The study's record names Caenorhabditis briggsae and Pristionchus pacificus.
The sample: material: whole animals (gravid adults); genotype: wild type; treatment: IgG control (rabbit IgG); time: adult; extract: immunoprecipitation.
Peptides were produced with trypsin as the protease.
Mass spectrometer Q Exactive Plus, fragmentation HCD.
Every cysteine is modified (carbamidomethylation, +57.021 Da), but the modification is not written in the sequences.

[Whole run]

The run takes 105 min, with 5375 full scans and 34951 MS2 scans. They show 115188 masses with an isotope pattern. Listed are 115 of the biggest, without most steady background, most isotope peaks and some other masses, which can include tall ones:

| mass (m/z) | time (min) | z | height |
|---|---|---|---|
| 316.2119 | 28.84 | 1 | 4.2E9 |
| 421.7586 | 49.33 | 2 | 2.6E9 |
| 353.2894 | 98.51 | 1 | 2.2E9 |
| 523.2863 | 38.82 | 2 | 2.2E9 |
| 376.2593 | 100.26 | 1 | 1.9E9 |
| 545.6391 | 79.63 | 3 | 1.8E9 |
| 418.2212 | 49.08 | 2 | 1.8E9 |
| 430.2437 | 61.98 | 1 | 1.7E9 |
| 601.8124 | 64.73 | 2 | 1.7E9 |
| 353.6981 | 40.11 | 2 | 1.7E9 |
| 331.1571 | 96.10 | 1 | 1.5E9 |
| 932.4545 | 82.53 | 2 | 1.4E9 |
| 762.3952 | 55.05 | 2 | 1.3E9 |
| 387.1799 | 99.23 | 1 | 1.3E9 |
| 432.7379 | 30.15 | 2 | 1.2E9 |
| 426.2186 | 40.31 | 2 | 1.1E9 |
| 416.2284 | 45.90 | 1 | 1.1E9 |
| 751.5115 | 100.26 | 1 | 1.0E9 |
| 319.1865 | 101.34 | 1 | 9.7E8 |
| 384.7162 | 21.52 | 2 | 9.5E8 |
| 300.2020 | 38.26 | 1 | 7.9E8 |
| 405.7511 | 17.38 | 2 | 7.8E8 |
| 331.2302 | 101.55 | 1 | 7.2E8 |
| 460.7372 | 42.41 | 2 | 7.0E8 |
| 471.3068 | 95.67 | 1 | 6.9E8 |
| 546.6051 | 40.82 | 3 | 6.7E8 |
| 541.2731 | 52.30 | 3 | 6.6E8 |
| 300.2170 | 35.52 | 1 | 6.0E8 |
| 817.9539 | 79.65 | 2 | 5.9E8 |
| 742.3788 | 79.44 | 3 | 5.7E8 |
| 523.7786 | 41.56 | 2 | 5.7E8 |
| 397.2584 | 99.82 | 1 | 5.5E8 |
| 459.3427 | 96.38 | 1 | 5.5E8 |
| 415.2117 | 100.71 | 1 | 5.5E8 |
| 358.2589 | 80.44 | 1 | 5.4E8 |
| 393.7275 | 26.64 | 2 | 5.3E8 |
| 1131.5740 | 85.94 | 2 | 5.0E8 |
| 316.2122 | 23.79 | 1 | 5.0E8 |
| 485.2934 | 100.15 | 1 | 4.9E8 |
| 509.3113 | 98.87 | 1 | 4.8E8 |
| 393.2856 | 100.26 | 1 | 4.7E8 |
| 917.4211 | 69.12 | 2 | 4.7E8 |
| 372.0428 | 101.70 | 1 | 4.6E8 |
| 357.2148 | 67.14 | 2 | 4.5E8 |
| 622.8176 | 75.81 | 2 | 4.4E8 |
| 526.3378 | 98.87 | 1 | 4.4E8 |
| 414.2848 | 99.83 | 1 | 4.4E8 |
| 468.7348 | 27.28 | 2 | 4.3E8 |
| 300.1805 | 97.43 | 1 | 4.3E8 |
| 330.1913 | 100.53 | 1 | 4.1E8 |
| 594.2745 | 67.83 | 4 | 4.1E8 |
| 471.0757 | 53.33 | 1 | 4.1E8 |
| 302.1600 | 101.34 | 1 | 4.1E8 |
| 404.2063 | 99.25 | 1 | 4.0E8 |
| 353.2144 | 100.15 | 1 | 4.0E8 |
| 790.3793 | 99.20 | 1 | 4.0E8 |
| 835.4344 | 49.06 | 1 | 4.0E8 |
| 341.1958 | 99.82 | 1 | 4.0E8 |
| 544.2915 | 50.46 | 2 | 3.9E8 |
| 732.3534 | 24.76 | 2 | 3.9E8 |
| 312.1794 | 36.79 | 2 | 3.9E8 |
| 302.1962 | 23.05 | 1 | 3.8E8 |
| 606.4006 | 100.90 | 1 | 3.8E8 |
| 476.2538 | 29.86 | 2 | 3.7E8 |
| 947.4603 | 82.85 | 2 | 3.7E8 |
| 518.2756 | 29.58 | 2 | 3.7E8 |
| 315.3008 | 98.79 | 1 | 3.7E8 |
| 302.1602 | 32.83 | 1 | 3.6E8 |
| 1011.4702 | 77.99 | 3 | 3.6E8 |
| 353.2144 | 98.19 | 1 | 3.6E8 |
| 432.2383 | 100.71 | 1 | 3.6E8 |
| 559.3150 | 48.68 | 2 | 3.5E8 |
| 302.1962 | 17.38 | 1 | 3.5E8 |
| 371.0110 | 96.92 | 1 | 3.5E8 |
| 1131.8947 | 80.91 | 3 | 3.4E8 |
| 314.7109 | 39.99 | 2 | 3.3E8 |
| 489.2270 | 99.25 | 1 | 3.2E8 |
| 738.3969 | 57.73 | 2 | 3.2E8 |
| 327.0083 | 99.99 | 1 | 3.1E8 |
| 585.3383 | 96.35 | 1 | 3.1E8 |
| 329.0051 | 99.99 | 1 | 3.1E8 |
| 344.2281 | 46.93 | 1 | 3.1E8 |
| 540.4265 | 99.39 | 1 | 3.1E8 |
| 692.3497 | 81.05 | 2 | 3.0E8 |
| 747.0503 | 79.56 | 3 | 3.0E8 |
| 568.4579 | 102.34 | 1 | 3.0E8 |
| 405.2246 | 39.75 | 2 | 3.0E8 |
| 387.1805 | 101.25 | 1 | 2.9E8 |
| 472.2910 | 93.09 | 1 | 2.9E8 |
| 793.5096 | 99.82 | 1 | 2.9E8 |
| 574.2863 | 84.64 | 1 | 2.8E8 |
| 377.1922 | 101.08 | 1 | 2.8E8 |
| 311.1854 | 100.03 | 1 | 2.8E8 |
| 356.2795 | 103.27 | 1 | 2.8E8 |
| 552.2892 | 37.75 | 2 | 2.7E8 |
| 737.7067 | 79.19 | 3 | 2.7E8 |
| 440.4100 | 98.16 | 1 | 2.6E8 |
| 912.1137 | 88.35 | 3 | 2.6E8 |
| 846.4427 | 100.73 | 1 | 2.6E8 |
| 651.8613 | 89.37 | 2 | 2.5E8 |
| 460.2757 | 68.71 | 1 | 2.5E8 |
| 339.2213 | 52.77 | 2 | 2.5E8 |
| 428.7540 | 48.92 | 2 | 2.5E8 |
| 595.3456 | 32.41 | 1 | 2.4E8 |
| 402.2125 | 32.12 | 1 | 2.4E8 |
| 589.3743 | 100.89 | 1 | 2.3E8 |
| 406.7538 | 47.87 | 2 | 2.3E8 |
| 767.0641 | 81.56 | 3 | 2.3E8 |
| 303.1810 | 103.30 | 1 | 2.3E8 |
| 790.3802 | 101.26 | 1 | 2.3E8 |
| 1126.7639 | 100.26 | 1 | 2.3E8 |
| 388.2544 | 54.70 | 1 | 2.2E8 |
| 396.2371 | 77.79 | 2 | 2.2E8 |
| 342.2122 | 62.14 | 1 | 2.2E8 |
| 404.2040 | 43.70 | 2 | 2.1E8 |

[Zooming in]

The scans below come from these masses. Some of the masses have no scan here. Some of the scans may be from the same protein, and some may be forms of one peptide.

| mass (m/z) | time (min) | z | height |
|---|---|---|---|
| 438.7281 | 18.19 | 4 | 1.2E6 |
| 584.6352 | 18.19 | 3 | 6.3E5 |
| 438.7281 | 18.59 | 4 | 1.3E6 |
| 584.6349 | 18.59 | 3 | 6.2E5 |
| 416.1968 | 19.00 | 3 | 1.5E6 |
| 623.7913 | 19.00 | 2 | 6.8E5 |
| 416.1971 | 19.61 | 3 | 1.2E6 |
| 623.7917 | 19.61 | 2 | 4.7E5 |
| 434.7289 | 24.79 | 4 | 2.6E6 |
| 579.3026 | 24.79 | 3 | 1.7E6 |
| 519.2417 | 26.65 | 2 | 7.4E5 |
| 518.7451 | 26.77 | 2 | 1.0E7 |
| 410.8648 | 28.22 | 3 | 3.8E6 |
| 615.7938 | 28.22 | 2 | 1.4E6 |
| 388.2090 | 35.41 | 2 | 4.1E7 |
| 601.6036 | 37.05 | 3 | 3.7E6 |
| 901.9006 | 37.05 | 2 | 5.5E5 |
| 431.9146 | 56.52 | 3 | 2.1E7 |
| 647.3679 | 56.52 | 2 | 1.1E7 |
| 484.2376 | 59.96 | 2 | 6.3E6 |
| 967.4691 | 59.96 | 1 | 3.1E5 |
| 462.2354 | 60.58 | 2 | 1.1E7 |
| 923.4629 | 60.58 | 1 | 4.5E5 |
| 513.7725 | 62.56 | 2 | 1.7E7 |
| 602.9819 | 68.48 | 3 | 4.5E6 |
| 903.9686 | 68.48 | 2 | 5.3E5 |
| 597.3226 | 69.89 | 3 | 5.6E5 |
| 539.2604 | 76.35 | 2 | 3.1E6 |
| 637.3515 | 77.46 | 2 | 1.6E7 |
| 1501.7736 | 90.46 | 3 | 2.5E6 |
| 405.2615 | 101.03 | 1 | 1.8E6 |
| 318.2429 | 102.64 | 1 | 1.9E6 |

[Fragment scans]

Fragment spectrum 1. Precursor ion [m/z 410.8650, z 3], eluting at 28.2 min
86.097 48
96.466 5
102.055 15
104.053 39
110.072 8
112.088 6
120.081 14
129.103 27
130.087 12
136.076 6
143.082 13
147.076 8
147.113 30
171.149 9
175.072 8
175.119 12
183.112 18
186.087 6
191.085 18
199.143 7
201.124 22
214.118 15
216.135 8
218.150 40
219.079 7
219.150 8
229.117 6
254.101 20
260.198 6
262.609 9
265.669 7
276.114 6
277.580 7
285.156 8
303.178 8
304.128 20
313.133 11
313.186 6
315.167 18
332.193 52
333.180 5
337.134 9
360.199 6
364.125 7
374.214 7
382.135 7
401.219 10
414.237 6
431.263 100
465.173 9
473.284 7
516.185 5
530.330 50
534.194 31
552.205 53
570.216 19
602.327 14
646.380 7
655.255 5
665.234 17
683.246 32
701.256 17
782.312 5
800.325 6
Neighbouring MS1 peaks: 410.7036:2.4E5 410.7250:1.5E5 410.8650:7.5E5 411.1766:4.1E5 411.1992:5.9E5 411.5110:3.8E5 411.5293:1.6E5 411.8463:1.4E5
Labelled peaks: y1 +K (147.113) | y2 +A (218.150) | y3 +N (332.193) | y4 +V (431.263) | y4^2 (216.135) | y5 +V (530.330) | y5^2 (265.669) | b3 +EDH (382.135) | b5 +TS (570.216) | b6 +M (701.256) | b7 +V (800.325) | y1-H2O (129.103) | y1-NH3 (130.087) | y2-NH3 (201.124) | y3-NH3 (315.167) | y4-NH3 (414.237) | b3-H2O (364.125) | b4-H2O (465.173) | b5-H2O (552.205) | b6-H2O (683.246) | b7-H2O (782.312) | a1 (102.055) | int VV-CO (171.149) | int NA (186.087) | int SM-CO (191.085) | int VV (199.143) | int VN (214.118) | int SM (219.079) | int VNA (285.156) | int VVN (313.186) | immonium M (104.053) | immonium H (110.072)
Assignment: EDHTSMVVNAK [0.99]
Source protein: Cle-1 (WBGene00096046, A0A2A6CIR4, Pristionchus pacificus)

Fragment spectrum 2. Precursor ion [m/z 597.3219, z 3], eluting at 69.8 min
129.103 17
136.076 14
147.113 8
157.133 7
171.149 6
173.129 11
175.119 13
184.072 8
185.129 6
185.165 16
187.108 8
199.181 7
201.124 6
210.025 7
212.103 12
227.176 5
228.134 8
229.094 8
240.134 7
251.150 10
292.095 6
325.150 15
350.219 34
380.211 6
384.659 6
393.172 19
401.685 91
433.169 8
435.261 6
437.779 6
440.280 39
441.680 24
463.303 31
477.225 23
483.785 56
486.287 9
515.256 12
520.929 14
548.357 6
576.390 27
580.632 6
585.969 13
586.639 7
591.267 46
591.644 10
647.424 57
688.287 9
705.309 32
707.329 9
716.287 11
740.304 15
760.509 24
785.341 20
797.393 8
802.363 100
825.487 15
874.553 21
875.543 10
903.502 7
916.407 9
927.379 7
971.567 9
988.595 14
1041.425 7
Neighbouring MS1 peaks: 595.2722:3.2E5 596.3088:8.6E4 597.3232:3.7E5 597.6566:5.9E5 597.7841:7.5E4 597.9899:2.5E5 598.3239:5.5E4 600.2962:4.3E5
Labelled peaks: y1 +R (175.119) | y4 +GNM (477.225) | y5 +N (591.267) | y6 +N (705.309) | y7 +P (802.363) | y7^2 (401.685) | y8 +N (916.407) | b3 +VIH (350.219) | b4 +L (463.303) | b5 +I (576.390) | b6 +A (647.424) | b7 +L (760.509) | b8 +N (874.553) | b8^2 (437.779) | b9 +N (988.595) | y6-NH3 (688.287) | y7-NH3 (785.341) | y7-NH3^2 (393.172) | b9-NH3 (971.567) | b9-NH3^2 (486.287) | a2 (185.165) | precursor-NH3^3 (591.644) | int IA-CO (157.133) | int IA (185.129) | int LI-CO (199.181) | int NP (212.103) | int LI (227.176) | int LN (228.134) | int NN (229.094) | int IH (251.150)
Assignment: VIHLIALNNPNNGNMR [0.99]
Source protein: Cle-1 (WBGene00096046, A0A2A6CIR4, Pristionchus pacificus)

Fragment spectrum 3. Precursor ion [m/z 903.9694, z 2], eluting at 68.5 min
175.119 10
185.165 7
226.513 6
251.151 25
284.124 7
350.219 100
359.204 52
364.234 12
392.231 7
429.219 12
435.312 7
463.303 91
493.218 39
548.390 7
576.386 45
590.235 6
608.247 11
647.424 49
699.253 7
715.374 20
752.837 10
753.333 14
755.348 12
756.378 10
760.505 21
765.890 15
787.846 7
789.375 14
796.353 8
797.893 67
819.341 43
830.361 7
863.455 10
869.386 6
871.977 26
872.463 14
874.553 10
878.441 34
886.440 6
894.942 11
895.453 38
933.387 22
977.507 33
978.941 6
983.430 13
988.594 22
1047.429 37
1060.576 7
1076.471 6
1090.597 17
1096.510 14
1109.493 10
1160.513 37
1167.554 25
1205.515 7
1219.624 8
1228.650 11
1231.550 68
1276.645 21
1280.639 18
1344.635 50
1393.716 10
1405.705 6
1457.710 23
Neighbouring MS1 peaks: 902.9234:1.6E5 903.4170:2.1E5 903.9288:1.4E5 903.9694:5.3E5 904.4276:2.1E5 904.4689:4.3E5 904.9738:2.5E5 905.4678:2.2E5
Relative to scan 2, the neutral mass is about 16.98 Da heavier. Recurring here: that scan's b3, b4, b5, b6, b7, b8, b9 and y1. Shifted by that mass: that scan's y5 to 608.247, y7 to 819.341, y8 to 933.387.
Labelled peaks: y1 +R (175.119) | y4 +GNM[+15.9949] (493.218) | y5 +N[+0.9840] (608.247) | y7 +PN (819.341) | y8 +N (933.387) | y9 +N (1047.429) | y10 +L (1160.513) | y11 +A (1231.550) | y12 +I (1344.635) | y13 +L (1457.710) | y14^2 +H (797.893) | b3 +VIH (350.219) | b4 +L (463.303) | b5 +I (576.386) | b6 +A (647.424) | b7 +L (760.505) | b8 +N (874.553) | b9 +N (988.594) | y4-CH4SO (429.219) | y7-CH4SO (755.348) | y8-CH4SO (869.386) | y9-CH4SO (983.430) | y10-CH4SO (1096.510) | y11-CH4SO (1167.554) | y12-CH4SO (1280.639) | y13-CH4SO (1393.716) | y14-CH4SO^2 (765.890) | y14-NH3^2 (789.375) | a2 (185.165) | a4 (435.312) | a5 (548.390) | precursor-NH3^2 (895.453) | int IH (251.151) | int IHL (364.234)
Assignment: VIHLIALNNPNN[+0.9840]GNM[+15.9949]R [0.98]
Source protein: Cle-1 (WBGene00096046, A0A2A6CIR4, Pristionchus pacificus)

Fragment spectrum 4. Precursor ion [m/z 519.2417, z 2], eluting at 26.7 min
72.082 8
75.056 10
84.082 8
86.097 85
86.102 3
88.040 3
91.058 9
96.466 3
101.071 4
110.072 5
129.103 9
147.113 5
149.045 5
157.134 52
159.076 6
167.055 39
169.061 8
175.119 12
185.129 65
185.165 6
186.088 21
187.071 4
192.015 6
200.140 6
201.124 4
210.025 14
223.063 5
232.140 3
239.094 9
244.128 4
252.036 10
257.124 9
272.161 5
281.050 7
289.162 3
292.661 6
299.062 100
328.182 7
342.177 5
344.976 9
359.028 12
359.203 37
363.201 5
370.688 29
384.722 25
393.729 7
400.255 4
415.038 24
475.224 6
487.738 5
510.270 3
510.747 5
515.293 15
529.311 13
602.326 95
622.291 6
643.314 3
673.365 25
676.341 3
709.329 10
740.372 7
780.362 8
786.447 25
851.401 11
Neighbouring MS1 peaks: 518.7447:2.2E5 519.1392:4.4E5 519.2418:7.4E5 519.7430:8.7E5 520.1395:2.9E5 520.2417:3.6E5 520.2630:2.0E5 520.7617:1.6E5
Labelled peaks: y1 +R (175.119) | y2 +G (232.140) | y3 +G (289.162) | y5 +GE (475.224) | y6 +F (622.291) | y7 +S (709.329) | y8 +A (780.362) | y9 +A (851.401) | b2 +GQ (186.088) | b3 +A (257.124) | b2-NH3 (169.061) | immonium Q (101.071)
Assignment: GQAASFGEGGR with an M+1 precursor [0.80]
Source protein: Cle-1 (WBGene00096046, A0A2A6CIR4, Pristionchus pacificus), if the peptide is right

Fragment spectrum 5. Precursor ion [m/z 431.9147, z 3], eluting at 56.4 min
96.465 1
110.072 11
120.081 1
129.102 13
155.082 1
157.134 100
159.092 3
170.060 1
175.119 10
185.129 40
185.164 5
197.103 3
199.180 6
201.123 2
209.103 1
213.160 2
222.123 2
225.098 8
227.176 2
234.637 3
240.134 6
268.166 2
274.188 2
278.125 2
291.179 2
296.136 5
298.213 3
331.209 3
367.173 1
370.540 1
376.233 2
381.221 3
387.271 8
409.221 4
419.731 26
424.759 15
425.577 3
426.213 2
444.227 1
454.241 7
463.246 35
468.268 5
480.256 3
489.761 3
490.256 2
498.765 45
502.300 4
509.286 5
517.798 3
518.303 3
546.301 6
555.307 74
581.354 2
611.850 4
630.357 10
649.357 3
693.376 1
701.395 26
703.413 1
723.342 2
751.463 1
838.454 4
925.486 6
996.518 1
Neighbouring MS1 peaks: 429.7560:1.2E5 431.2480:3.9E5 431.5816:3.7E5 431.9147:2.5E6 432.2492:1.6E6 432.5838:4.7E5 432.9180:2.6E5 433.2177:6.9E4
Labelled peaks: y1 +R (175.119) | y2 +V (274.188) | y3 +L (387.271) | y4 +D (502.300) | y5 +Q (630.357) | y6 +A (701.395) | y7 +H (838.454) | y7^2 (419.731) | y8 +S (925.486) | y8^2 (463.246) | y9 +A (996.518) | y9^2 (498.765) | y10^2 +L (555.307) | y10^3 (370.540) | y11^2 +L (611.850) | b2 +AL (185.129) | b3 +L (298.213) | y9-H2O^2 (489.761) | y9-NH3^2 (490.256) | y10-H2O^2 (546.301) | a2 (157.134) | int LV-CO (185.164) | int SH-CO (197.103) | int LL-CO (199.180) | int HA (209.103) | int LV (213.160) | int SH (225.098) | int LL (227.176) | int ASH-H2O (278.125) | int ASH (296.136) | int ASHA (367.173) | int LASH (409.221) | immonium H (110.072)
Assignment: ALLASHAQDLVR [0.99]
Source protein: Cle-1 (WBGene00096046, A0A2A6CIR4, Pristionchus pacificus)

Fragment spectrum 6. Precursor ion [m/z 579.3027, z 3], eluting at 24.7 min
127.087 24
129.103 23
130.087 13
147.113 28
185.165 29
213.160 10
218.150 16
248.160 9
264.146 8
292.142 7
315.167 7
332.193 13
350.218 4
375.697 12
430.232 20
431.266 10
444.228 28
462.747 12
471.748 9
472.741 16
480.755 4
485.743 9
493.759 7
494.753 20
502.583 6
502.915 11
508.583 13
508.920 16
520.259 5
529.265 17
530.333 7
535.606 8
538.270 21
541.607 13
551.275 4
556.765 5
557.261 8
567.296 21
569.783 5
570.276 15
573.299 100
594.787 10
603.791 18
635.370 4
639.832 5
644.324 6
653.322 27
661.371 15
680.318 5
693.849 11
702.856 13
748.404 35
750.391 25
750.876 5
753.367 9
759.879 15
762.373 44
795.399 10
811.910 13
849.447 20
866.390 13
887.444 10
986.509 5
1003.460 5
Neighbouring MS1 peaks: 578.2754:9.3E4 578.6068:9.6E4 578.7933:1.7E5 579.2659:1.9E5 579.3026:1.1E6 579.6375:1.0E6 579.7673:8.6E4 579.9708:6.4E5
Against scan 1, the neutral mass is about 505.31 Da heavier. Shared peaks include scan 1's y1, y2, y3, y4 and y5. Moved by the same mass: scan 1's b3 to 887.444 (b7 here).
Labelled peaks: y1 +K (147.113) | y2 +A (218.150) | y3 +N (332.193) | y4 +V (431.266) | y5 +V (530.333) | y6 +M (661.371) | y7 +S (748.404) | y8 +T (849.447) | y9 +H (986.509) | y9^2 (493.759) | y10^2 +D (551.275) | y12^2 +RE (693.849) | y13^2 +H (762.373) | y13^3 (508.583) | y14^2 +V (811.910) | y14^3 (541.607) | b2 +IV (213.160) | b3 +H (350.218) | b5 +RE (635.370) | b6 +D (750.391) | b6^2 (375.697) | b7 +H (887.444) | b7^2 (444.228) | b8^2 +T (494.753) | b9^2 +S (538.270) | b10^2 +M (603.791) | b11^2 +V (653.322) | b12^2 +V (702.856) | b13^2 +N (759.879) | b14^2 +A (795.399) | y1-H2O (129.103) | y1-NH3 (130.087) | y3-NH3 (315.167) | y13-H2O^2 (753.367) | b8-H2O^2 (485.743) | b9-H2O^2 (529.265) | b10-H2O^2 (594.787) | b11-H2O^2 (644.324) | b13-H2O^2 (750.876) | a2 (185.165) | precursor-H2O^3 (573.299) | y13^3 isotope (508.920)
Assignment: IVHREDHTSMVVNAK [0.99]
Source protein: Cle-1 (WBGene00096046, A0A2A6CIR4, Pristionchus pacificus)

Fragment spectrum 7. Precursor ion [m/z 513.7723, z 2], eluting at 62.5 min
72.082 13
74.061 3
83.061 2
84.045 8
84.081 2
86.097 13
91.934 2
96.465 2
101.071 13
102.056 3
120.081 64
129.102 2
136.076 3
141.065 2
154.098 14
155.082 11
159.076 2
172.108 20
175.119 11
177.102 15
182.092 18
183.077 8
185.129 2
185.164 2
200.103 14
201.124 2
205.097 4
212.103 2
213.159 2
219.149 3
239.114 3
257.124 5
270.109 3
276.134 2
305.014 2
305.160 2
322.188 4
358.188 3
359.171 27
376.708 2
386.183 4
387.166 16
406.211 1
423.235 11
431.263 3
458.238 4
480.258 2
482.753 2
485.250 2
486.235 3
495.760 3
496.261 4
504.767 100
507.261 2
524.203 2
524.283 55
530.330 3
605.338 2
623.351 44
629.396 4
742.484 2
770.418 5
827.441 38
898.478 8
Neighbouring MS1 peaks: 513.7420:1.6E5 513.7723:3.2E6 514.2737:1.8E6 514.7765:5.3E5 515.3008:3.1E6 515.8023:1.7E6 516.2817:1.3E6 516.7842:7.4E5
Labelled peaks: y1 +R (175.119) | y2 +F (322.188) | y3 +T (423.235) | y4 +T (524.283) | y5 +V (623.351) | y6 +F (770.418) | y7 +G (827.441) | y8 +A (898.478) | b2 +QA (200.103) | b3 +G (257.124) | y2-NH3 (305.160) | y3-NH3 (406.211) | y4-NH3 (507.261) | y5-H2O (605.338) | y6-H2O^2 (376.708) | b2-H2O (182.092) | b2-NH3 (183.077) | b3-H2O (239.114) | b4-H2O (386.183) | b4-NH3 (387.166) | b5-H2O (485.250) | b5-NH3 (486.235) | a1 (101.071) | a2 (172.108) | precursor-H2O^2 (504.767) | int GF-CO (177.102) | int VT (201.124) | int GF (205.097) | int AGF (276.134) | immonium V (72.082) | immonium T (74.061) | immonium Q-NH3 (84.045) | immonium F (120.081)
Assignment: QAGFVTTFR [0.99]
Source protein: Cle-1 (WBGene00096046, A0A2A6CIR4, Pristionchus pacificus)

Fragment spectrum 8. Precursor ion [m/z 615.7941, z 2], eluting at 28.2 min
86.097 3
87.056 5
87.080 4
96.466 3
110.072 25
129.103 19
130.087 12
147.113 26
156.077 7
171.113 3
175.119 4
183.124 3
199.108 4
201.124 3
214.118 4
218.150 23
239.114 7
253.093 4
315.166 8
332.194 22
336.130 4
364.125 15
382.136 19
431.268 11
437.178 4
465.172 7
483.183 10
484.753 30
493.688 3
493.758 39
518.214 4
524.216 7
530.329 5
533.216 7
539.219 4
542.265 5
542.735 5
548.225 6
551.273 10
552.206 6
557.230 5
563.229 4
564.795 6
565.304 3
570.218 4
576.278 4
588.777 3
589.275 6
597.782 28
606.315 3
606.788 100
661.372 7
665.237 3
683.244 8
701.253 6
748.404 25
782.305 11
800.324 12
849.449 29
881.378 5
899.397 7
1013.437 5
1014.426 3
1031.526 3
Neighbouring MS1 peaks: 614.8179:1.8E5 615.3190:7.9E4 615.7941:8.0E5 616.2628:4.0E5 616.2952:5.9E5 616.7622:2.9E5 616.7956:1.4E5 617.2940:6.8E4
The same neutral mass as scan 1, at another charge and at about the same time. Shared peaks include scan 1's b3, b5, b6, b7, y1, y2, y3 and y5.
Labelled peaks: y1 +K (147.113) | y2 +A (218.150) | y3 +N (332.194) | y5 +VV (530.329) | y6 +M (661.372) | y7 +S (748.404) | y8 +T (849.449) | y9^2 +H (493.758) | y10^2 +D (551.273) | b3 +EDH (382.136) | b4 +T (483.183) | b5 +S (570.218) | b6 +M (701.253) | b7 +V (800.324) | b8 +V (899.397) | b9 +N (1013.437) | b10^2 +A (542.735) | y1-H2O (129.103) | y1-NH3 (130.087) | y2-NH3 (201.124) | y3-NH3 (315.166) | y9-H2O^2 (484.753) | y10-H2O^2 (542.265) | b3-H2O (364.125) | b4-H2O (465.172) | b5-H2O (552.206) | b6-H2O (683.244) | b8-H2O (881.378) | precursor-H2O^2 (606.788) | int VN (214.118) | int HT (239.114) | int DH (253.093) | immonium N (87.056) | immonium H (110.072)
Assignment: EDHTSMVVNAK [0.99]
Source protein: Cle-1 (WBGene00096046, A0A2A6CIR4, Pristionchus pacificus)

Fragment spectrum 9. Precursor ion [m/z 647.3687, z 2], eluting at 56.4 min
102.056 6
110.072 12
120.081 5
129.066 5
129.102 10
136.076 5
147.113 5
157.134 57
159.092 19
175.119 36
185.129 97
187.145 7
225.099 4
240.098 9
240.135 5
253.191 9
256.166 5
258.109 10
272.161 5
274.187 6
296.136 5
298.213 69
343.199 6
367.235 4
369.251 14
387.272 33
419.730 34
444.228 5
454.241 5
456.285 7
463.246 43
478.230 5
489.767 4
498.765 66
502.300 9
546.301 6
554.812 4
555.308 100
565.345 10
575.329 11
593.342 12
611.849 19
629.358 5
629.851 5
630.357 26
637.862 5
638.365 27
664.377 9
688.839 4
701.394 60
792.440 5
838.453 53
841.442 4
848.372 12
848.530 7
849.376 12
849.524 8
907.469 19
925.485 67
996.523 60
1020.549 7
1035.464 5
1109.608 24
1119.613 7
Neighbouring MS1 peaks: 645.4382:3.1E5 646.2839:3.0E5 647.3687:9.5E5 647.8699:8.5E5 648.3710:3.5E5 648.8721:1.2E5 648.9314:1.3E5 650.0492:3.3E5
Same neutral mass as scan 5, at another charge and at about the same time. Recurring here: that scan's y7, y7^2, y8, y8^2, y9, y9^2, y10^2 and y11^2.
Labelled peaks: y1 +R (175.119) | y2 +V (274.187) | y3 +L (387.272) | y4 +D (502.300) | y5 +Q (630.357) | y6 +A (701.394) | y7 +H (838.453) | y7^2 (419.730) | y8 +S (925.485) | y8^2 (463.246) | y9 +A (996.523) | y9^2 (498.765) | y10 +L (1109.608) | y10^2 (555.308) | y11^2 +L (611.849) | b2 +AL (185.129) | b3 +L (298.213) | b4 +A (369.251) | b5 +S (456.285) | b6 +H (593.342) | b7 +A (664.377) | b8 +Q (792.440) | b9 +D (907.469) | b9^2 (454.241) | b10 +L (1020.549) | b11 +V (1119.613) | y10-H2O^2 (546.301) | b6-H2O (575.329) | a2 (157.134) | a6 (565.345) | precursor-H2O^2 (638.365) | int SH (225.099) | int LAS (272.161) | int ASH (296.136) | immonium H (110.072)
Assignment: ALLASHAQDLVR [0.99]
Source protein: Cle-1 (WBGene00096046, A0A2A6CIR4, Pristionchus pacificus)

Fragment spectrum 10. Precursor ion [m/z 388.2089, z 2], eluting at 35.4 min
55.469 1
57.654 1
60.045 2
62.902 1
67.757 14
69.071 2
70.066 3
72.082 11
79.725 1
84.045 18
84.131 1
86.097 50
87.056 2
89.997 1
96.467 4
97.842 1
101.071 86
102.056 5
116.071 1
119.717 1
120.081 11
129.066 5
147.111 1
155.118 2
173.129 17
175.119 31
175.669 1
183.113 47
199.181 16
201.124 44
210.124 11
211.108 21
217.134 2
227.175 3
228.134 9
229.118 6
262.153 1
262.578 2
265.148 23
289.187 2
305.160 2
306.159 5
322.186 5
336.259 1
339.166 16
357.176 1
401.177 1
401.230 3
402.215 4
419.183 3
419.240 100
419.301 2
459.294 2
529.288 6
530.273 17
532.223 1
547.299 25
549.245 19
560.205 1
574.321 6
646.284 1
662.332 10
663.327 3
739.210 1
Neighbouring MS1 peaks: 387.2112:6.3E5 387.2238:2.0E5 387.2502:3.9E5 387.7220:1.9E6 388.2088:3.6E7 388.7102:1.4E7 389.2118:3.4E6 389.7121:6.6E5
Labelled peaks: -
Assignment: no peptide assigned

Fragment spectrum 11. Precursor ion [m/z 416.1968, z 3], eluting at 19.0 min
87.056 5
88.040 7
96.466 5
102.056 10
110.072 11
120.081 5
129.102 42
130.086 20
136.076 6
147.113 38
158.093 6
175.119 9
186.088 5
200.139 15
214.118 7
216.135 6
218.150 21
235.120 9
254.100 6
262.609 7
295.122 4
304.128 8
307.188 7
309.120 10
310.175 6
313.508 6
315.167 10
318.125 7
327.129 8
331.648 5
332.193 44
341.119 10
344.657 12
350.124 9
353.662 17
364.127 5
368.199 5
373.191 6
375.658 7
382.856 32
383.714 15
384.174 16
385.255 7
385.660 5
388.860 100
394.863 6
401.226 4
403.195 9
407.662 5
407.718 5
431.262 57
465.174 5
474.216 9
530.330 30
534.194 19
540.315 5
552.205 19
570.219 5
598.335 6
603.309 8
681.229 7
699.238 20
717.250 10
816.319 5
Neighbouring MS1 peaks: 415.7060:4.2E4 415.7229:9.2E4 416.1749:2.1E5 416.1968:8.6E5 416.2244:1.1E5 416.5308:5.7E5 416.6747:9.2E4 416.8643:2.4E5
Against scan 8, this peptide measures about 15.99 Da heavier. The peaks in common include that scan's b5, y1, y2, y3 and y5. Shifted by that mass: scan 8's b6 to 717.250, b7 to 816.319.
Labelled peaks: y1 +K (147.113) | y2 +A (218.150) | y3 +N (332.193) | y4 +V (431.262) | y4^2 (216.135) | y5 +V (530.330) | b5 (570.219) | b6 +M[+15.9949] (717.250) | b7 +V (816.319) | y1-H2O (129.102) | y1-NH3 (130.086) | y2-H2O (200.139) | y3-NH3 (315.167) | b3-H2O (364.127) | b4-H2O (465.174) | b5-H2O (552.205) | b6-H2O (699.238) | b6-H2O^2 (350.124) | a1 (102.056) | precursor-CH4SO^3 (394.863) | immonium N (87.056) | immonium D (88.040) | immonium H (110.072)
Assignment: EDHTSM[+15.9949]VVNAK [0.99]
Source protein: Cle-1 (WBGene00096046, A0A2A6CIR4, Pristionchus pacificus)

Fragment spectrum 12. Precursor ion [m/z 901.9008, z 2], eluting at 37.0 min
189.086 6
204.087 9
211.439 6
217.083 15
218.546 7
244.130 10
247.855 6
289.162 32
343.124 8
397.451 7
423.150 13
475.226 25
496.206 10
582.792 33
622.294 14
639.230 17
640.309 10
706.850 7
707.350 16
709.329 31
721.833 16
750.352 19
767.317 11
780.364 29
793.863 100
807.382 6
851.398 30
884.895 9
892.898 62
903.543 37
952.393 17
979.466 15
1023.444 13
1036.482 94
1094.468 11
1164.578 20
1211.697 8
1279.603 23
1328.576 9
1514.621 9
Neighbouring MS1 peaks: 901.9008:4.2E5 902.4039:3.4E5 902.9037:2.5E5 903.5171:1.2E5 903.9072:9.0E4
Labelled peaks: y3 +GGR (289.162) | y5 +GE (475.226) | y6 +F (622.294) | y7 +S (709.329) | y8 +A (780.364) | y9 +A (851.398) | y10 +Q (979.466) | y11 +G (1036.482) | y12 +K (1164.578) | y12^2 (582.792) | y13 +D (1279.603) | y13^2 (640.309) | y14^2 +Y (721.833) | y15^2 +G (750.352) | y16^2 +S (793.863) | b2 +SE (217.083) | b6 (639.230) | b7 +K (767.317) | b9 +GQ (952.393) | b10 +A (1023.444) | b11 +A (1094.468) | b13 +SF (1328.576) | b15 +GE (1514.621) | b4-H2O (343.124) | a2 (189.086) | precursor-H2O^2 (892.898) | int DK (244.130) | int SGYD (423.150)
Assignment: SESGYDKGQAASFGEGGR [0.99]
Source protein: Cle-1 (WBGene00096046, A0A2A6CIR4, Pristionchus pacificus)

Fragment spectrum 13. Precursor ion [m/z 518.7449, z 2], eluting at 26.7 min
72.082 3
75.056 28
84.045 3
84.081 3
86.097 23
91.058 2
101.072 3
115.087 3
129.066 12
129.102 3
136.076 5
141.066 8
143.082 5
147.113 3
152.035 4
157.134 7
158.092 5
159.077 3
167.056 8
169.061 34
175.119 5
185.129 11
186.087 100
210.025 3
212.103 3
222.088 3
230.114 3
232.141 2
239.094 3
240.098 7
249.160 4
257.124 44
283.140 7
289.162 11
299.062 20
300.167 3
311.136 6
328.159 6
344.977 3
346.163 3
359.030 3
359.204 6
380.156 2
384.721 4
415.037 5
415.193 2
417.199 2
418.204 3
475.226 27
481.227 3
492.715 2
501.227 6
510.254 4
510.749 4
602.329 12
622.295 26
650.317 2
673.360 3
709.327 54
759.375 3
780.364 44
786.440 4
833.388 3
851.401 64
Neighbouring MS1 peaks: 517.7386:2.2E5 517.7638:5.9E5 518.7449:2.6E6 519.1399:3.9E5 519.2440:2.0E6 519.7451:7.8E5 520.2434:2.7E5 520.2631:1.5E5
Compared with scan 12, the neutral mass is about 766.31 Da lighter. The peaks in common include that scan's y3, y5, y6, y7, y8 and y9. Moved by the same mass: that scan's b9 to 186.087 (b2 here), b10 to 257.124 (b3 here), b11 to 328.159 (b4 here).
Labelled peaks: y1 +R (175.119) | y2 +G (232.141) | y3 +G (289.162) | y4 +E (418.204) | y5 +G (475.226) | y6 +F (622.295) | y7 +S (709.327) | y8 +A (780.364) | y9 +A (851.401) | b2 +GQ (186.087) | b3 +A (257.124) | b4 +A (328.159) | b5 +S (415.193) | y7-H2O^2 (346.163) | y9-H2O (833.388) | y9-H2O^2 (417.199) | y10-H2O^2 (481.227) | b2-NH3 (169.061) | b3-NH3 (240.098) | b4-NH3 (311.136) | a2 (158.092) | a4 (300.167) | int AA-CO (115.087) | int AS-H2O (141.066) | int AA (143.082) | int AS (159.077) | int AAS-H2O (212.103) | int AAS (230.114) | immonium E-H2O (84.045) | immonium Q (101.072)
Assignment: GQAASFGEGGR [0.99]
Source protein: Cle-1 (WBGene00096046, A0A2A6CIR4, Pristionchus pacificus)

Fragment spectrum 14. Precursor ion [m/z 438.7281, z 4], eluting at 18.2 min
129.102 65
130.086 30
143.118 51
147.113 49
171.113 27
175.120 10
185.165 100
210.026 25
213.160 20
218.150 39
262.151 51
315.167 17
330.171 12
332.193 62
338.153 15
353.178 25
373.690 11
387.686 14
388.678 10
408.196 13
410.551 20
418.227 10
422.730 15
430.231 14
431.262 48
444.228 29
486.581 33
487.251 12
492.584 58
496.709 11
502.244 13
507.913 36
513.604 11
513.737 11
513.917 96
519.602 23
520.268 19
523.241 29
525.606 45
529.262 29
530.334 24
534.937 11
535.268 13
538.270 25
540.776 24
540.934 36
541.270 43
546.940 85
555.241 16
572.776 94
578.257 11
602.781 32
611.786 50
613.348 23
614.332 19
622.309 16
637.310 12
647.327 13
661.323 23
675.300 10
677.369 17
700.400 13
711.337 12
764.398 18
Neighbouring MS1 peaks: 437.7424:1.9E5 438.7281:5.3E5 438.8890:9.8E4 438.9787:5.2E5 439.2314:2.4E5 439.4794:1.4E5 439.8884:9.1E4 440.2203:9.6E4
Against scan 6, the neutral mass is about 16.00 Da heavier. The peaks in common include that scan's b2, b7^2, b9^2, y1, y2, y3, y4 and y5. Shifted by that mass, divided by the ion's charge: scan 6's b10^2 to 611.786, b11^2 to 661.323, y6 to 677.369, y7 to 764.398, y13^3 to 513.917.
Labelled peaks: y1 +K (147.113) | y2 +A (218.150) | y3 +N (332.193) | y4 +V (431.262) | y5 +V (530.334) | y6 +M[+15.9949] (677.369) | y7 +S (764.398) | y13^3 (513.917) | y14^3 +V (546.940) | b2 +IV (213.160) | b7^2 (444.228) | b8^3 +T (330.171) | b9^2 +S (538.270) | b10^2 +M[+15.9949] (611.786) | b10^3 (408.196) | b11^2 +V (661.323) | y1-H2O (129.102) | y1-NH3 (130.086) | y3-NH3 (315.167) | y7-CH4SO (700.400) | b9-H2O^2 (529.262) | b10-H2O^2 (602.781) | a2 (185.165) | precursor-CH4SO^4 (422.730)
Assignment: IVHREDHTSM[+15.9949]VVNAK [0.99]
Source protein: Cle-1 (WBGene00096046, A0A2A6CIR4, Pristionchus pacificus)

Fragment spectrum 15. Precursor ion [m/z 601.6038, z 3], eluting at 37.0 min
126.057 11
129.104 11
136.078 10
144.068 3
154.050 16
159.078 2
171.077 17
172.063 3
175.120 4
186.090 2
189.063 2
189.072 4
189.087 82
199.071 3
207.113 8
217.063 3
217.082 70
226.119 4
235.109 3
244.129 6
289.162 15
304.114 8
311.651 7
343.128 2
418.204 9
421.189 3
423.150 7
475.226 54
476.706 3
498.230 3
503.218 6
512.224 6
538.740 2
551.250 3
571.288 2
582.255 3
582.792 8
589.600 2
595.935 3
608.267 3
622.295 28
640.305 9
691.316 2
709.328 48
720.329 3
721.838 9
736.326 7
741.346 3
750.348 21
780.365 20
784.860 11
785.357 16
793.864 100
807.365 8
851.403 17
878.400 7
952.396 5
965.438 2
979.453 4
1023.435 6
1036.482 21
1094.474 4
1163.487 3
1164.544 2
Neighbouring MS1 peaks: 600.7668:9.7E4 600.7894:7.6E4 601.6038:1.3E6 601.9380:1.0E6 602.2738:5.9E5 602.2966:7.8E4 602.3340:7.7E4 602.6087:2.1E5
Same neutral mass as scan 12, in a different charge state and at about the same time. Shared peaks include that scan's y9, y10, y11, y12^2, y13^2, y14^2, y15^2 and y16^2.
Labelled peaks: y1 +R (175.120) | y3 +GG (289.162) | y4 +E (418.204) | y5 +G (475.226) | y6 +F (622.295) | y6^2 (311.651) | y7 +S (709.328) | y8 +A (780.365) | y9 +A (851.403) | y10 +Q (979.453) | y11 +G (1036.482) | y12^2 +K (582.792) | y13^2 +D (640.305) | y14^2 +Y (721.838) | y15^2 +G (750.348) | y16^2 +S (793.864) | b2 +SE (217.082) | b3 +S (304.114) | b9 (952.396) | b9^2 (476.706) | b10 +A (1023.435) | b10^2 (512.224) | b11 +A (1094.474) | y7-H2O (691.316) | y15-H2O^2 (741.346) | y16-H2O^2 (784.860) | y16-NH3^2 (785.357) | b2-H2O (199.071) | b4-H2O (343.128) | b10-H2O^2 (503.218) | b11-H2O^2 (538.740) | b12-H2O (1163.487) | b12-H2O^2 (582.255) | a2 (189.087) | int AS (159.078) | int SF-CO (207.113) | int SF (235.109) | int DK (244.129) | int SGYD (423.150) | immonium Y (136.078)
Assignment: SESGYDKGQAASFGEGGR [0.99]
Source protein: Cle-1 (WBGene00096046, A0A2A6CIR4, Pristionchus pacificus)

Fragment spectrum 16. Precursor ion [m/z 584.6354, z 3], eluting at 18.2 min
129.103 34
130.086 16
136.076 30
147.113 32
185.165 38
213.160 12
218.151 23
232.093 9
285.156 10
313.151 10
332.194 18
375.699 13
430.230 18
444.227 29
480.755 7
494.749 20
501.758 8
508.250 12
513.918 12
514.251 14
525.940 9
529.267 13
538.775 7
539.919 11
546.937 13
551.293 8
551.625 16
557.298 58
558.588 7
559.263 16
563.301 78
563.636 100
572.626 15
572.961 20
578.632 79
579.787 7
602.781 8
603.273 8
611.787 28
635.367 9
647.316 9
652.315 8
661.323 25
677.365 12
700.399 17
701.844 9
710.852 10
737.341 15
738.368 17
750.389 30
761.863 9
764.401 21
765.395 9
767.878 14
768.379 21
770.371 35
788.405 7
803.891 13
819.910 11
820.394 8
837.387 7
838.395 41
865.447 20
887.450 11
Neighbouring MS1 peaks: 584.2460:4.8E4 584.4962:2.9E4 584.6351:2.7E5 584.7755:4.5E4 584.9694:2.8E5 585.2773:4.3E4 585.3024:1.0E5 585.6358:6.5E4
The same neutral mass as scan 14, in a different charge state and at about the same time. The peaks in common include scan 14's b11^2, y1, y2, y3, y6, y7, y13^3 and y14^3.
Labelled peaks: y1 +K (147.113) | y2 +A (218.151) | y3 +N (332.194) | y6 +M[+15.9949]VV (677.365) | y7 +S (764.401) | y8 +T (865.447) | y9^2 +H (501.758) | y10^2 +D (559.263) | y12^2 +RE (701.844) | y13^2 +H (770.371) | y13^3 (513.918) | y14^2 +V (819.910) | y14^3 (546.937) | b2 +IV (213.160) | b5 +HRE (635.367) | b6 +D (750.389) | b6^2 (375.699) | b7 +H (887.450) | b7^2 (444.227) | b8^2 +T (494.749) | b10^2 +SM[+15.9949] (611.787) | b11^2 +V (661.323) | b12^2 +V (710.852) | b13^2 +N (767.878) | y1-H2O (129.103) | y1-NH3 (130.086) | y7-CH4SO (700.399) | y13-CH4SO^2 (738.368) | y13-NH3^2 (761.863) | b9-H2O^2 (529.267) | b10-H2O^2 (602.781) | b10-NH3^2 (603.273) | b11-H2O^2 (652.315) | a2 (185.165) | precursor-CH4SO^3 (563.301) | precursor-H2O^3 (578.632) | int VNA (285.156) | y13^3 isotope (514.251) | precursor-CH4SO^3 isotope (563.636) | b13^2 isotope (768.379)
Assignment: IVHREDHTSM[+15.9949]VVNAK [0.99]
Source protein: Cle-1 (WBGene00096046, A0A2A6CIR4, Pristionchus pacificus)

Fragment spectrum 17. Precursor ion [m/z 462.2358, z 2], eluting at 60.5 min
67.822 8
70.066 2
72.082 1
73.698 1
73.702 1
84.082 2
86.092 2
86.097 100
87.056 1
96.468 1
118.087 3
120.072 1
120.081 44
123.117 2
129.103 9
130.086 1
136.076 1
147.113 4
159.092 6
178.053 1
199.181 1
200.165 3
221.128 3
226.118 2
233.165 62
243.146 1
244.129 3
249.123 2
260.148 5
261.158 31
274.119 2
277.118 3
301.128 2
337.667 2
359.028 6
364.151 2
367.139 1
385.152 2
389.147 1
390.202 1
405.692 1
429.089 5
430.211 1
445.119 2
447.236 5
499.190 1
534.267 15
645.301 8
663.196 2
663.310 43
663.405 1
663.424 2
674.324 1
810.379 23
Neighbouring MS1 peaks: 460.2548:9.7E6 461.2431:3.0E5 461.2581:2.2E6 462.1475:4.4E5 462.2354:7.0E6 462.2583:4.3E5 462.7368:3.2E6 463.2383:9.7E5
Labelled peaks: y1 +K (147.113) | y3 +WN (447.236) | y4 +S (534.267) | y6 +FE (810.379) | y6^2 (405.692) | b2 +LF (261.158) | b3 +E (390.202) | b5 +SW (663.310) | y1-H2O (129.103) | y1-NH3 (130.086) | y2-NH3 (244.129) | y3-NH3 (430.211) | b2-H2O (243.146) | b5-H2O (645.301) | a2 (233.165) | int FE-CO (249.123) | int SW (274.119) | int FE (277.118) | int WN (301.128) | int FES (364.151) | immonium K-NH3 (84.082) | immonium L/I (86.097) | immonium N (87.056) | immonium F (120.081) | immonium W (159.092)
Assignment: LFESWNK [0.99]
Source protein: Cle-1 (WBGene00096046, A0A2A6CIR4, Pristionchus pacificus)

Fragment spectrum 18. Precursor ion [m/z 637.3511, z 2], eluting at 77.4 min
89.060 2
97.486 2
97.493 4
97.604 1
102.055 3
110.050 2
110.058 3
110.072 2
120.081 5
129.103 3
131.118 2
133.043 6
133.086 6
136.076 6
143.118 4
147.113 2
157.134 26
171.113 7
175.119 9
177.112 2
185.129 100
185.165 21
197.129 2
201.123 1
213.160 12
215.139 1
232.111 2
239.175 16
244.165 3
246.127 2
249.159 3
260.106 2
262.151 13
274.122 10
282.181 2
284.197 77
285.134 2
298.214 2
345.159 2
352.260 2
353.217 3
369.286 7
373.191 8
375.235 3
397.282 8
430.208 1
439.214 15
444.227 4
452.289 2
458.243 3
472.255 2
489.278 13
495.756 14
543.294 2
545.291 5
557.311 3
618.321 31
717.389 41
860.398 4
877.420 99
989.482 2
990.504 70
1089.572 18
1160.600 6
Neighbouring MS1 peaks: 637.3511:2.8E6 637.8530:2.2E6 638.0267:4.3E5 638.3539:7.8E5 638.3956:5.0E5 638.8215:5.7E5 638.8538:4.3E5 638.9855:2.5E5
Labelled peaks: y1 +R (175.119) | y2 +S (262.151) | y3 +I (375.235) | y4 +N (489.278) | y5 +E (618.321) | y6 +V (717.389) | y7 +C (877.420) | y7^2 (439.214) | y8 +L (990.504) | y8^2 (495.756) | y9 +V (1089.572) | y9^2 (545.291) | y10 +A (1160.600) | b2 +LA (185.129) | b3 +V (284.197) | b4 +L (397.282) | b5 +C (557.311) | y4-NH3 (472.255) | y7-NH3 (860.398) | y7-H2O^2 (430.208) | a2 (157.134) | a4 (369.286) | int AV-CO (143.118) | int AV (171.113) | int VL-CO (185.165) | int IS (201.123) | int VL (213.160) | int CV-CO (232.111) | int LC-CO (246.127) | int CV (260.106) | int LC (274.122) | int VLC (373.191) | int AVLC (444.227) | immonium E (102.055) | immonium C(cam) (133.043)
Assignment: LAVLCVENISR [0.99]
Source protein: Cle-1 (WBGene00096046, A0A2A6CIR4, Pristionchus pacificus)

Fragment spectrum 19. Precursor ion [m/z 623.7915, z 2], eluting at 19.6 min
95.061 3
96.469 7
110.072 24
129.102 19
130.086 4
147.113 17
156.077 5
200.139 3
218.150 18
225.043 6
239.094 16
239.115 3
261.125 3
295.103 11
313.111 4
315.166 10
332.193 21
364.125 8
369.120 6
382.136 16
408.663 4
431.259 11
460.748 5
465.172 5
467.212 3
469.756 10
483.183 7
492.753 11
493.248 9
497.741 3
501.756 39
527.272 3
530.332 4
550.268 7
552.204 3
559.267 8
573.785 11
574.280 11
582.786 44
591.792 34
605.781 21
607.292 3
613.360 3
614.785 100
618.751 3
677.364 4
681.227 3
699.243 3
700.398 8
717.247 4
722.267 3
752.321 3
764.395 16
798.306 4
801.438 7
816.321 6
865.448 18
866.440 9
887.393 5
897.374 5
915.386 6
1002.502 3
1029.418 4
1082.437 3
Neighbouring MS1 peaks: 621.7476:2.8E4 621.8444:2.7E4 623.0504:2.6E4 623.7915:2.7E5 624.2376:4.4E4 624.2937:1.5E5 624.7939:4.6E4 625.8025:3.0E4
The same neutral mass as scan 11, at another charge. The peaks in common include that scan's b6, b7, y1, y2, y3, y4 and y5.
Labelled peaks: y1 +K (147.113) | y2 +A (218.150) | y3 +N (332.193) | y4 +V (431.259) | y5 +V (530.332) | y6 +M[+15.9949] (677.364) | y7 +S (764.395) | y8 +T (865.448) | y9 +H (1002.502) | y9^2 (501.756) | y10^2 +D (559.267) | b3 +EDH (382.136) | b4 +T (483.183) | b6 +SM[+15.9949] (717.247) | b7 +V (816.321) | b7^2 (408.663) | b8 +V (915.386) | b9 +N (1029.418) | y1-H2O (129.102) | y1-NH3 (130.086) | y2-H2O (200.139) | y3-NH3 (315.166) | y7-CH4SO (700.398) | y9-CH4SO^2 (469.756) | y9-H2O^2 (492.753) | y9-NH3^2 (493.248) | y10-CH4SO^2 (527.272) | y10-H2O^2 (550.268) | b3-H2O (364.125) | b4-H2O (465.172) | b5-H2O (552.204) | b6-H2O (699.243) | b7-CH4SO (752.321) | b7-H2O (798.306) | b8-H2O (897.374) | a8 (887.393) | precursor-CH4SO^2 (591.792) | precursor-H2O^2 (614.785) | int HT (239.115) | immonium H (110.072)
Assignment: EDHTSM[+15.9949]VVNAK [0.99]
Source protein: Cle-1 (WBGene00096046, A0A2A6CIR4, Pristionchus pacificus)

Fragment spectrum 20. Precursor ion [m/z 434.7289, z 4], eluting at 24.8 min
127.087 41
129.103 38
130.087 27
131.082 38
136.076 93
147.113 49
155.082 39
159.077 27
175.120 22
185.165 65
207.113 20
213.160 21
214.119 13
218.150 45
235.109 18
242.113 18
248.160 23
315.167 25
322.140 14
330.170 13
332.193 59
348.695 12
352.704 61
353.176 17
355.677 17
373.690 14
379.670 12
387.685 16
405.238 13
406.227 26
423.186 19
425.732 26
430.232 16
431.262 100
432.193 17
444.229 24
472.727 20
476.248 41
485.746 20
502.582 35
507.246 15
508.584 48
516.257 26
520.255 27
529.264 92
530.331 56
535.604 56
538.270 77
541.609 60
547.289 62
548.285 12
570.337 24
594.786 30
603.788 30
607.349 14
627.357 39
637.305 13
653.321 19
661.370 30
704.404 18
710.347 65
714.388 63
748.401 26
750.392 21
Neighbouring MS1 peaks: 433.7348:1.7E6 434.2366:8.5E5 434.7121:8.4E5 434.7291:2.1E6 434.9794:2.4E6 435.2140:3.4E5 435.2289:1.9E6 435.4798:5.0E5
Same neutral mass as scan 6, at another charge and at about the same time. The peaks in common include that scan's y2, y3, y4, y5, y6, y7, y13^3 and y14^3.
Labelled peaks: y1 +K (147.113) | y2 +A (218.150) | y3 +N (332.193) | y4 +V (431.262) | y5 +V (530.331) | y6 +M (661.370) | y7 +S (748.401) | y13^3 (508.584) | y14^3 +V (541.609) | b2 +IV (213.160) | b6 (750.392) | b7^2 +H (444.229) | b8^3 +T (330.170) | b9^2 +S (538.270) | b10^2 +M (603.788) | b11^2 +V (653.321) | y1-H2O (129.103) | y1-NH3 (130.087) | y3-NH3 (315.167) | b8-H2O^2 (485.746) | b9-H2O^2 (529.264) | b10-H2O^2 (594.786) | a2 (185.165) | int VN (214.119)
Assignment: IVHREDHTSMVVNAK [0.99]
Source protein: Cle-1 (WBGene00096046, A0A2A6CIR4, Pristionchus pacificus)

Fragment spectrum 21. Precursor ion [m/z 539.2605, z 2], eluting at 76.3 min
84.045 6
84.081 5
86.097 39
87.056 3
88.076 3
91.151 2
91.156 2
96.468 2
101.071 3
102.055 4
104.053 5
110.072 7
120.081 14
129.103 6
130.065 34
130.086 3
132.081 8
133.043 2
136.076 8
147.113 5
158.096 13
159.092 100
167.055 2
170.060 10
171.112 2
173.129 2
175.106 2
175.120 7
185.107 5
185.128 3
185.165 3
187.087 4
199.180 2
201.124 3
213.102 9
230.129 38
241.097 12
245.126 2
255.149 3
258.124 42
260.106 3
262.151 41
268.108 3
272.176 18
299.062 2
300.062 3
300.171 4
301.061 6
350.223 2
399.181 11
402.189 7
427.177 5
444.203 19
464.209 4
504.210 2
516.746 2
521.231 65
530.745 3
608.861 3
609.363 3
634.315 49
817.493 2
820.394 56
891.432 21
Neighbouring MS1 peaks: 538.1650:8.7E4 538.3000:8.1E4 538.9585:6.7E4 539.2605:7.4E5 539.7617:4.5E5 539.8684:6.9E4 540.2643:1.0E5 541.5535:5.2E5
Labelled peaks: y1 +R (175.120) | y2 +S (262.151) | y4 +SD (464.209) | y5 +G (521.231) | y6 +I (634.315) | y7 +W (820.394) | y8 +A (891.432) | b2 +WA (258.124) | b3 +W (444.203) | y2-NH3 (245.126) | y5-NH3 (504.210) | y7-NH3^2 (402.189) | a2 (230.129) | precursor-NH3^2 (530.745) | int IG (171.112) | int WI-CO (272.176) | int WI (300.171) | immonium L/I (86.097) | immonium W (159.092)
Assignment: WAWIGSDSR [0.99]
Source protein: Cle-1 (WBGene00096046, A0A2A6CIR4, Pristionchus pacificus)

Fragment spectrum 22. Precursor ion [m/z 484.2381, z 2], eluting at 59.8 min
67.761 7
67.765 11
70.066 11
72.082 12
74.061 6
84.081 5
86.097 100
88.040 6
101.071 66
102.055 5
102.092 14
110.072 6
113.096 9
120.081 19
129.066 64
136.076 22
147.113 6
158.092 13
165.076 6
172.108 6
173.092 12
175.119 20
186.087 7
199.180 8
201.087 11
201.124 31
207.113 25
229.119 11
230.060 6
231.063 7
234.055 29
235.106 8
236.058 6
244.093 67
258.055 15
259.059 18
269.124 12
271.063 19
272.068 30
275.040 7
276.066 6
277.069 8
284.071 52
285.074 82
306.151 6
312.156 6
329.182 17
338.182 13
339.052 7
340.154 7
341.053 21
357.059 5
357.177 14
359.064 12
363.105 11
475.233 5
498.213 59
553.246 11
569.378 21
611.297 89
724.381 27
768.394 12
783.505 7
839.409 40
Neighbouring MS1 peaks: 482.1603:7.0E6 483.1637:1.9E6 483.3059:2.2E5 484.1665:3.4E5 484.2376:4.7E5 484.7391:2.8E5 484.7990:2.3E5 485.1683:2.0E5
Labelled peaks: y1 +R (175.119) | y2 +Y (338.182) | y3 +C (498.213) | y4 +L (611.297) | y4^2 (306.151) | y5 +L (724.381) | y6 +D (839.409) | b2 +GA (129.066) | b3 +D (244.093) | b4 +L (357.177) | y1-NH3 (158.092) | a2 (101.071) | a4 (329.182) | precursor-H2O^2 (475.233) | int DL-CO (201.124) | int DL (229.119) | immonium L/I (86.097) | immonium D (88.040) | immonium Y (136.076)
Assignment: GADLLCYR [0.99]
Source protein: Cle-1 (WBGene00096046, A0A2A6CIR4, Pristionchus pacificus)

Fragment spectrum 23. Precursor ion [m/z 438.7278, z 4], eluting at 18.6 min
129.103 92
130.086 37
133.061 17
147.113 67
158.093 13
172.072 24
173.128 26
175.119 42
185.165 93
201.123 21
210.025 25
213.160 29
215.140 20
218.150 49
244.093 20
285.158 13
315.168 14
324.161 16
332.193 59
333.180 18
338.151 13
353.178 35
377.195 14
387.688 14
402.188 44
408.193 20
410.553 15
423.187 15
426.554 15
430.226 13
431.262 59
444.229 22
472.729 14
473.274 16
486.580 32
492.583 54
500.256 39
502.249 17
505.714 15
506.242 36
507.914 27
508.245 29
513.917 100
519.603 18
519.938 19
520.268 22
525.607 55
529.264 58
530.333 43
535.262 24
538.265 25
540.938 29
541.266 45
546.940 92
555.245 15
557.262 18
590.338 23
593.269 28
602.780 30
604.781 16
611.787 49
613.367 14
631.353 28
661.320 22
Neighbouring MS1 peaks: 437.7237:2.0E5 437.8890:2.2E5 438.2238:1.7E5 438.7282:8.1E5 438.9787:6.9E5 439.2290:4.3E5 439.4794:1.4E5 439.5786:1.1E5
Same precursor as scan 14 and at about the same time. The peaks in common include that scan's b11^2, y1, y2, y3, y4, y5, y13^3 and y14^3.
Labelled peaks: y1 +K (147.113) | y2 +A (218.150) | y3 +N (332.193) | y4 +V (431.262) | y5 +V (530.333) | y13^3 (513.917) | y14^3 +V (546.940) | b2 +IV (213.160) | b7^2 (444.229) | b9^2 +TS (538.265) | b10^2 +M[+15.9949] (611.787) | b10^3 (408.193) | b11^2 +V (661.320) | y1-H2O (129.103) | y1-NH3 (130.086) | y2-NH3 (201.123) | y3-NH3 (315.168) | y6-CH4SO (613.367) | b9-H2O^2 (529.264) | b10-H2O^2 (602.780) | a2 (185.165) | int VNA (285.158)
Assignment: IVHREDHTSM[+15.9949]VVNAK [0.99]
Source protein: Cle-1 (WBGene00096046, A0A2A6CIR4, Pristionchus pacificus)

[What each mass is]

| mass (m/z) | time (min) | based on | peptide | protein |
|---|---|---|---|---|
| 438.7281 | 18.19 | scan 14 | IVHREDHTSM[+15.9949]VVNAK | Cle-1 (A0A2A6CIR4) |
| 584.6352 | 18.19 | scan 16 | IVHREDHTSM[+15.9949]VVNAK | Cle-1 (A0A2A6CIR4) |
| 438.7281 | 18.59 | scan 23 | IVHREDHTSM[+15.9949]VVNAK | Cle-1 (A0A2A6CIR4) |
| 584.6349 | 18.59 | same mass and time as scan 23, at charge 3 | IVHREDHTSM[+15.9949]VVNAK | Cle-1 (A0A2A6CIR4) |
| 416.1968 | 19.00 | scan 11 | EDHTSM[+15.9949]VVNAK | Cle-1 (A0A2A6CIR4) |
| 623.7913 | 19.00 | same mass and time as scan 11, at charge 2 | EDHTSM[+15.9949]VVNAK | Cle-1 (A0A2A6CIR4) |
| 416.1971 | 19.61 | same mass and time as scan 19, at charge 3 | EDHTSM[+15.9949]VVNAK | Cle-1 (A0A2A6CIR4) |
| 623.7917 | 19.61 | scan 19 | EDHTSM[+15.9949]VVNAK | Cle-1 (A0A2A6CIR4) |
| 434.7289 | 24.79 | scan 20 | IVHREDHTSMVVNAK | Cle-1 (A0A2A6CIR4) |
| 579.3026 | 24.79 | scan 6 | IVHREDHTSMVVNAK | Cle-1 (A0A2A6CIR4) |
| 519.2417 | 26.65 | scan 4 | GQAASFGEGGR with an M+1 precursor (uncertain) | Cle-1 (A0A2A6CIR4), if the peptide is right |
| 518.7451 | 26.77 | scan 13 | GQAASFGEGGR | Cle-1 (A0A2A6CIR4) |
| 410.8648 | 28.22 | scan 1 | EDHTSMVVNAK | Cle-1 (A0A2A6CIR4) |
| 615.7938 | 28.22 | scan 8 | EDHTSMVVNAK | Cle-1 (A0A2A6CIR4) |
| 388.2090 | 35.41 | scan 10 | unknown | - |
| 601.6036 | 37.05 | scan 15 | SESGYDKGQAASFGEGGR | Cle-1 (A0A2A6CIR4) |
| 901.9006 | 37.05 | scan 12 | SESGYDKGQAASFGEGGR | Cle-1 (A0A2A6CIR4) |
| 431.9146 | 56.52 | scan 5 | ALLASHAQDLVR | Cle-1 (A0A2A6CIR4) |
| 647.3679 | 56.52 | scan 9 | ALLASHAQDLVR | Cle-1 (A0A2A6CIR4) |
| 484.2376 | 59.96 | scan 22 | GADLLCYR | Cle-1 (A0A2A6CIR4) |
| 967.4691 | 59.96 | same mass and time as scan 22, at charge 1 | GADLLCYR | Cle-1 (A0A2A6CIR4) |
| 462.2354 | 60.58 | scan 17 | LFESWNK | Cle-1 (A0A2A6CIR4) |
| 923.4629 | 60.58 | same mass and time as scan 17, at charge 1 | LFESWNK | Cle-1 (A0A2A6CIR4) |
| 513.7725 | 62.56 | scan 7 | QAGFVTTFR | Cle-1 (A0A2A6CIR4) |
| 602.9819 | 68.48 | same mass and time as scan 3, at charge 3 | VIHLIALNNPNN[+0.9840]GNM[+15.9949]R | Cle-1 (A0A2A6CIR4) |
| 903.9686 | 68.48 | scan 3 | VIHLIALNNPNN[+0.9840]GNM[+15.9949]R | Cle-1 (A0A2A6CIR4) |
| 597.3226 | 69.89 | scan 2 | VIHLIALNNPNNGNMR | Cle-1 (A0A2A6CIR4) |
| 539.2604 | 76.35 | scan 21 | WAWIGSDSR | Cle-1 (A0A2A6CIR4) |
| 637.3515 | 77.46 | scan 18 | LAVLCVENISR | Cle-1 (A0A2A6CIR4) |
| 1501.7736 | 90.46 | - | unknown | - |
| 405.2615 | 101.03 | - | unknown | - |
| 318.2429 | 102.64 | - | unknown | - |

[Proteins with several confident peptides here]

- Scans 1, 2, 3, 5, 6, 7, 8, 9, 11, 12, 13, 14, 15, 16, 17, 18, 19, 20, 21, 22 and 23: 11 peptides of Cle-1 (WBGene00096046, A0A2A6CIR4, Pristionchus pacificus). These scans cover residues 662-677, 681-688, 692-727, 731-737, 767-775, 789-806 and 820-830 of its 1926 residues. Scan 4 may belong here too.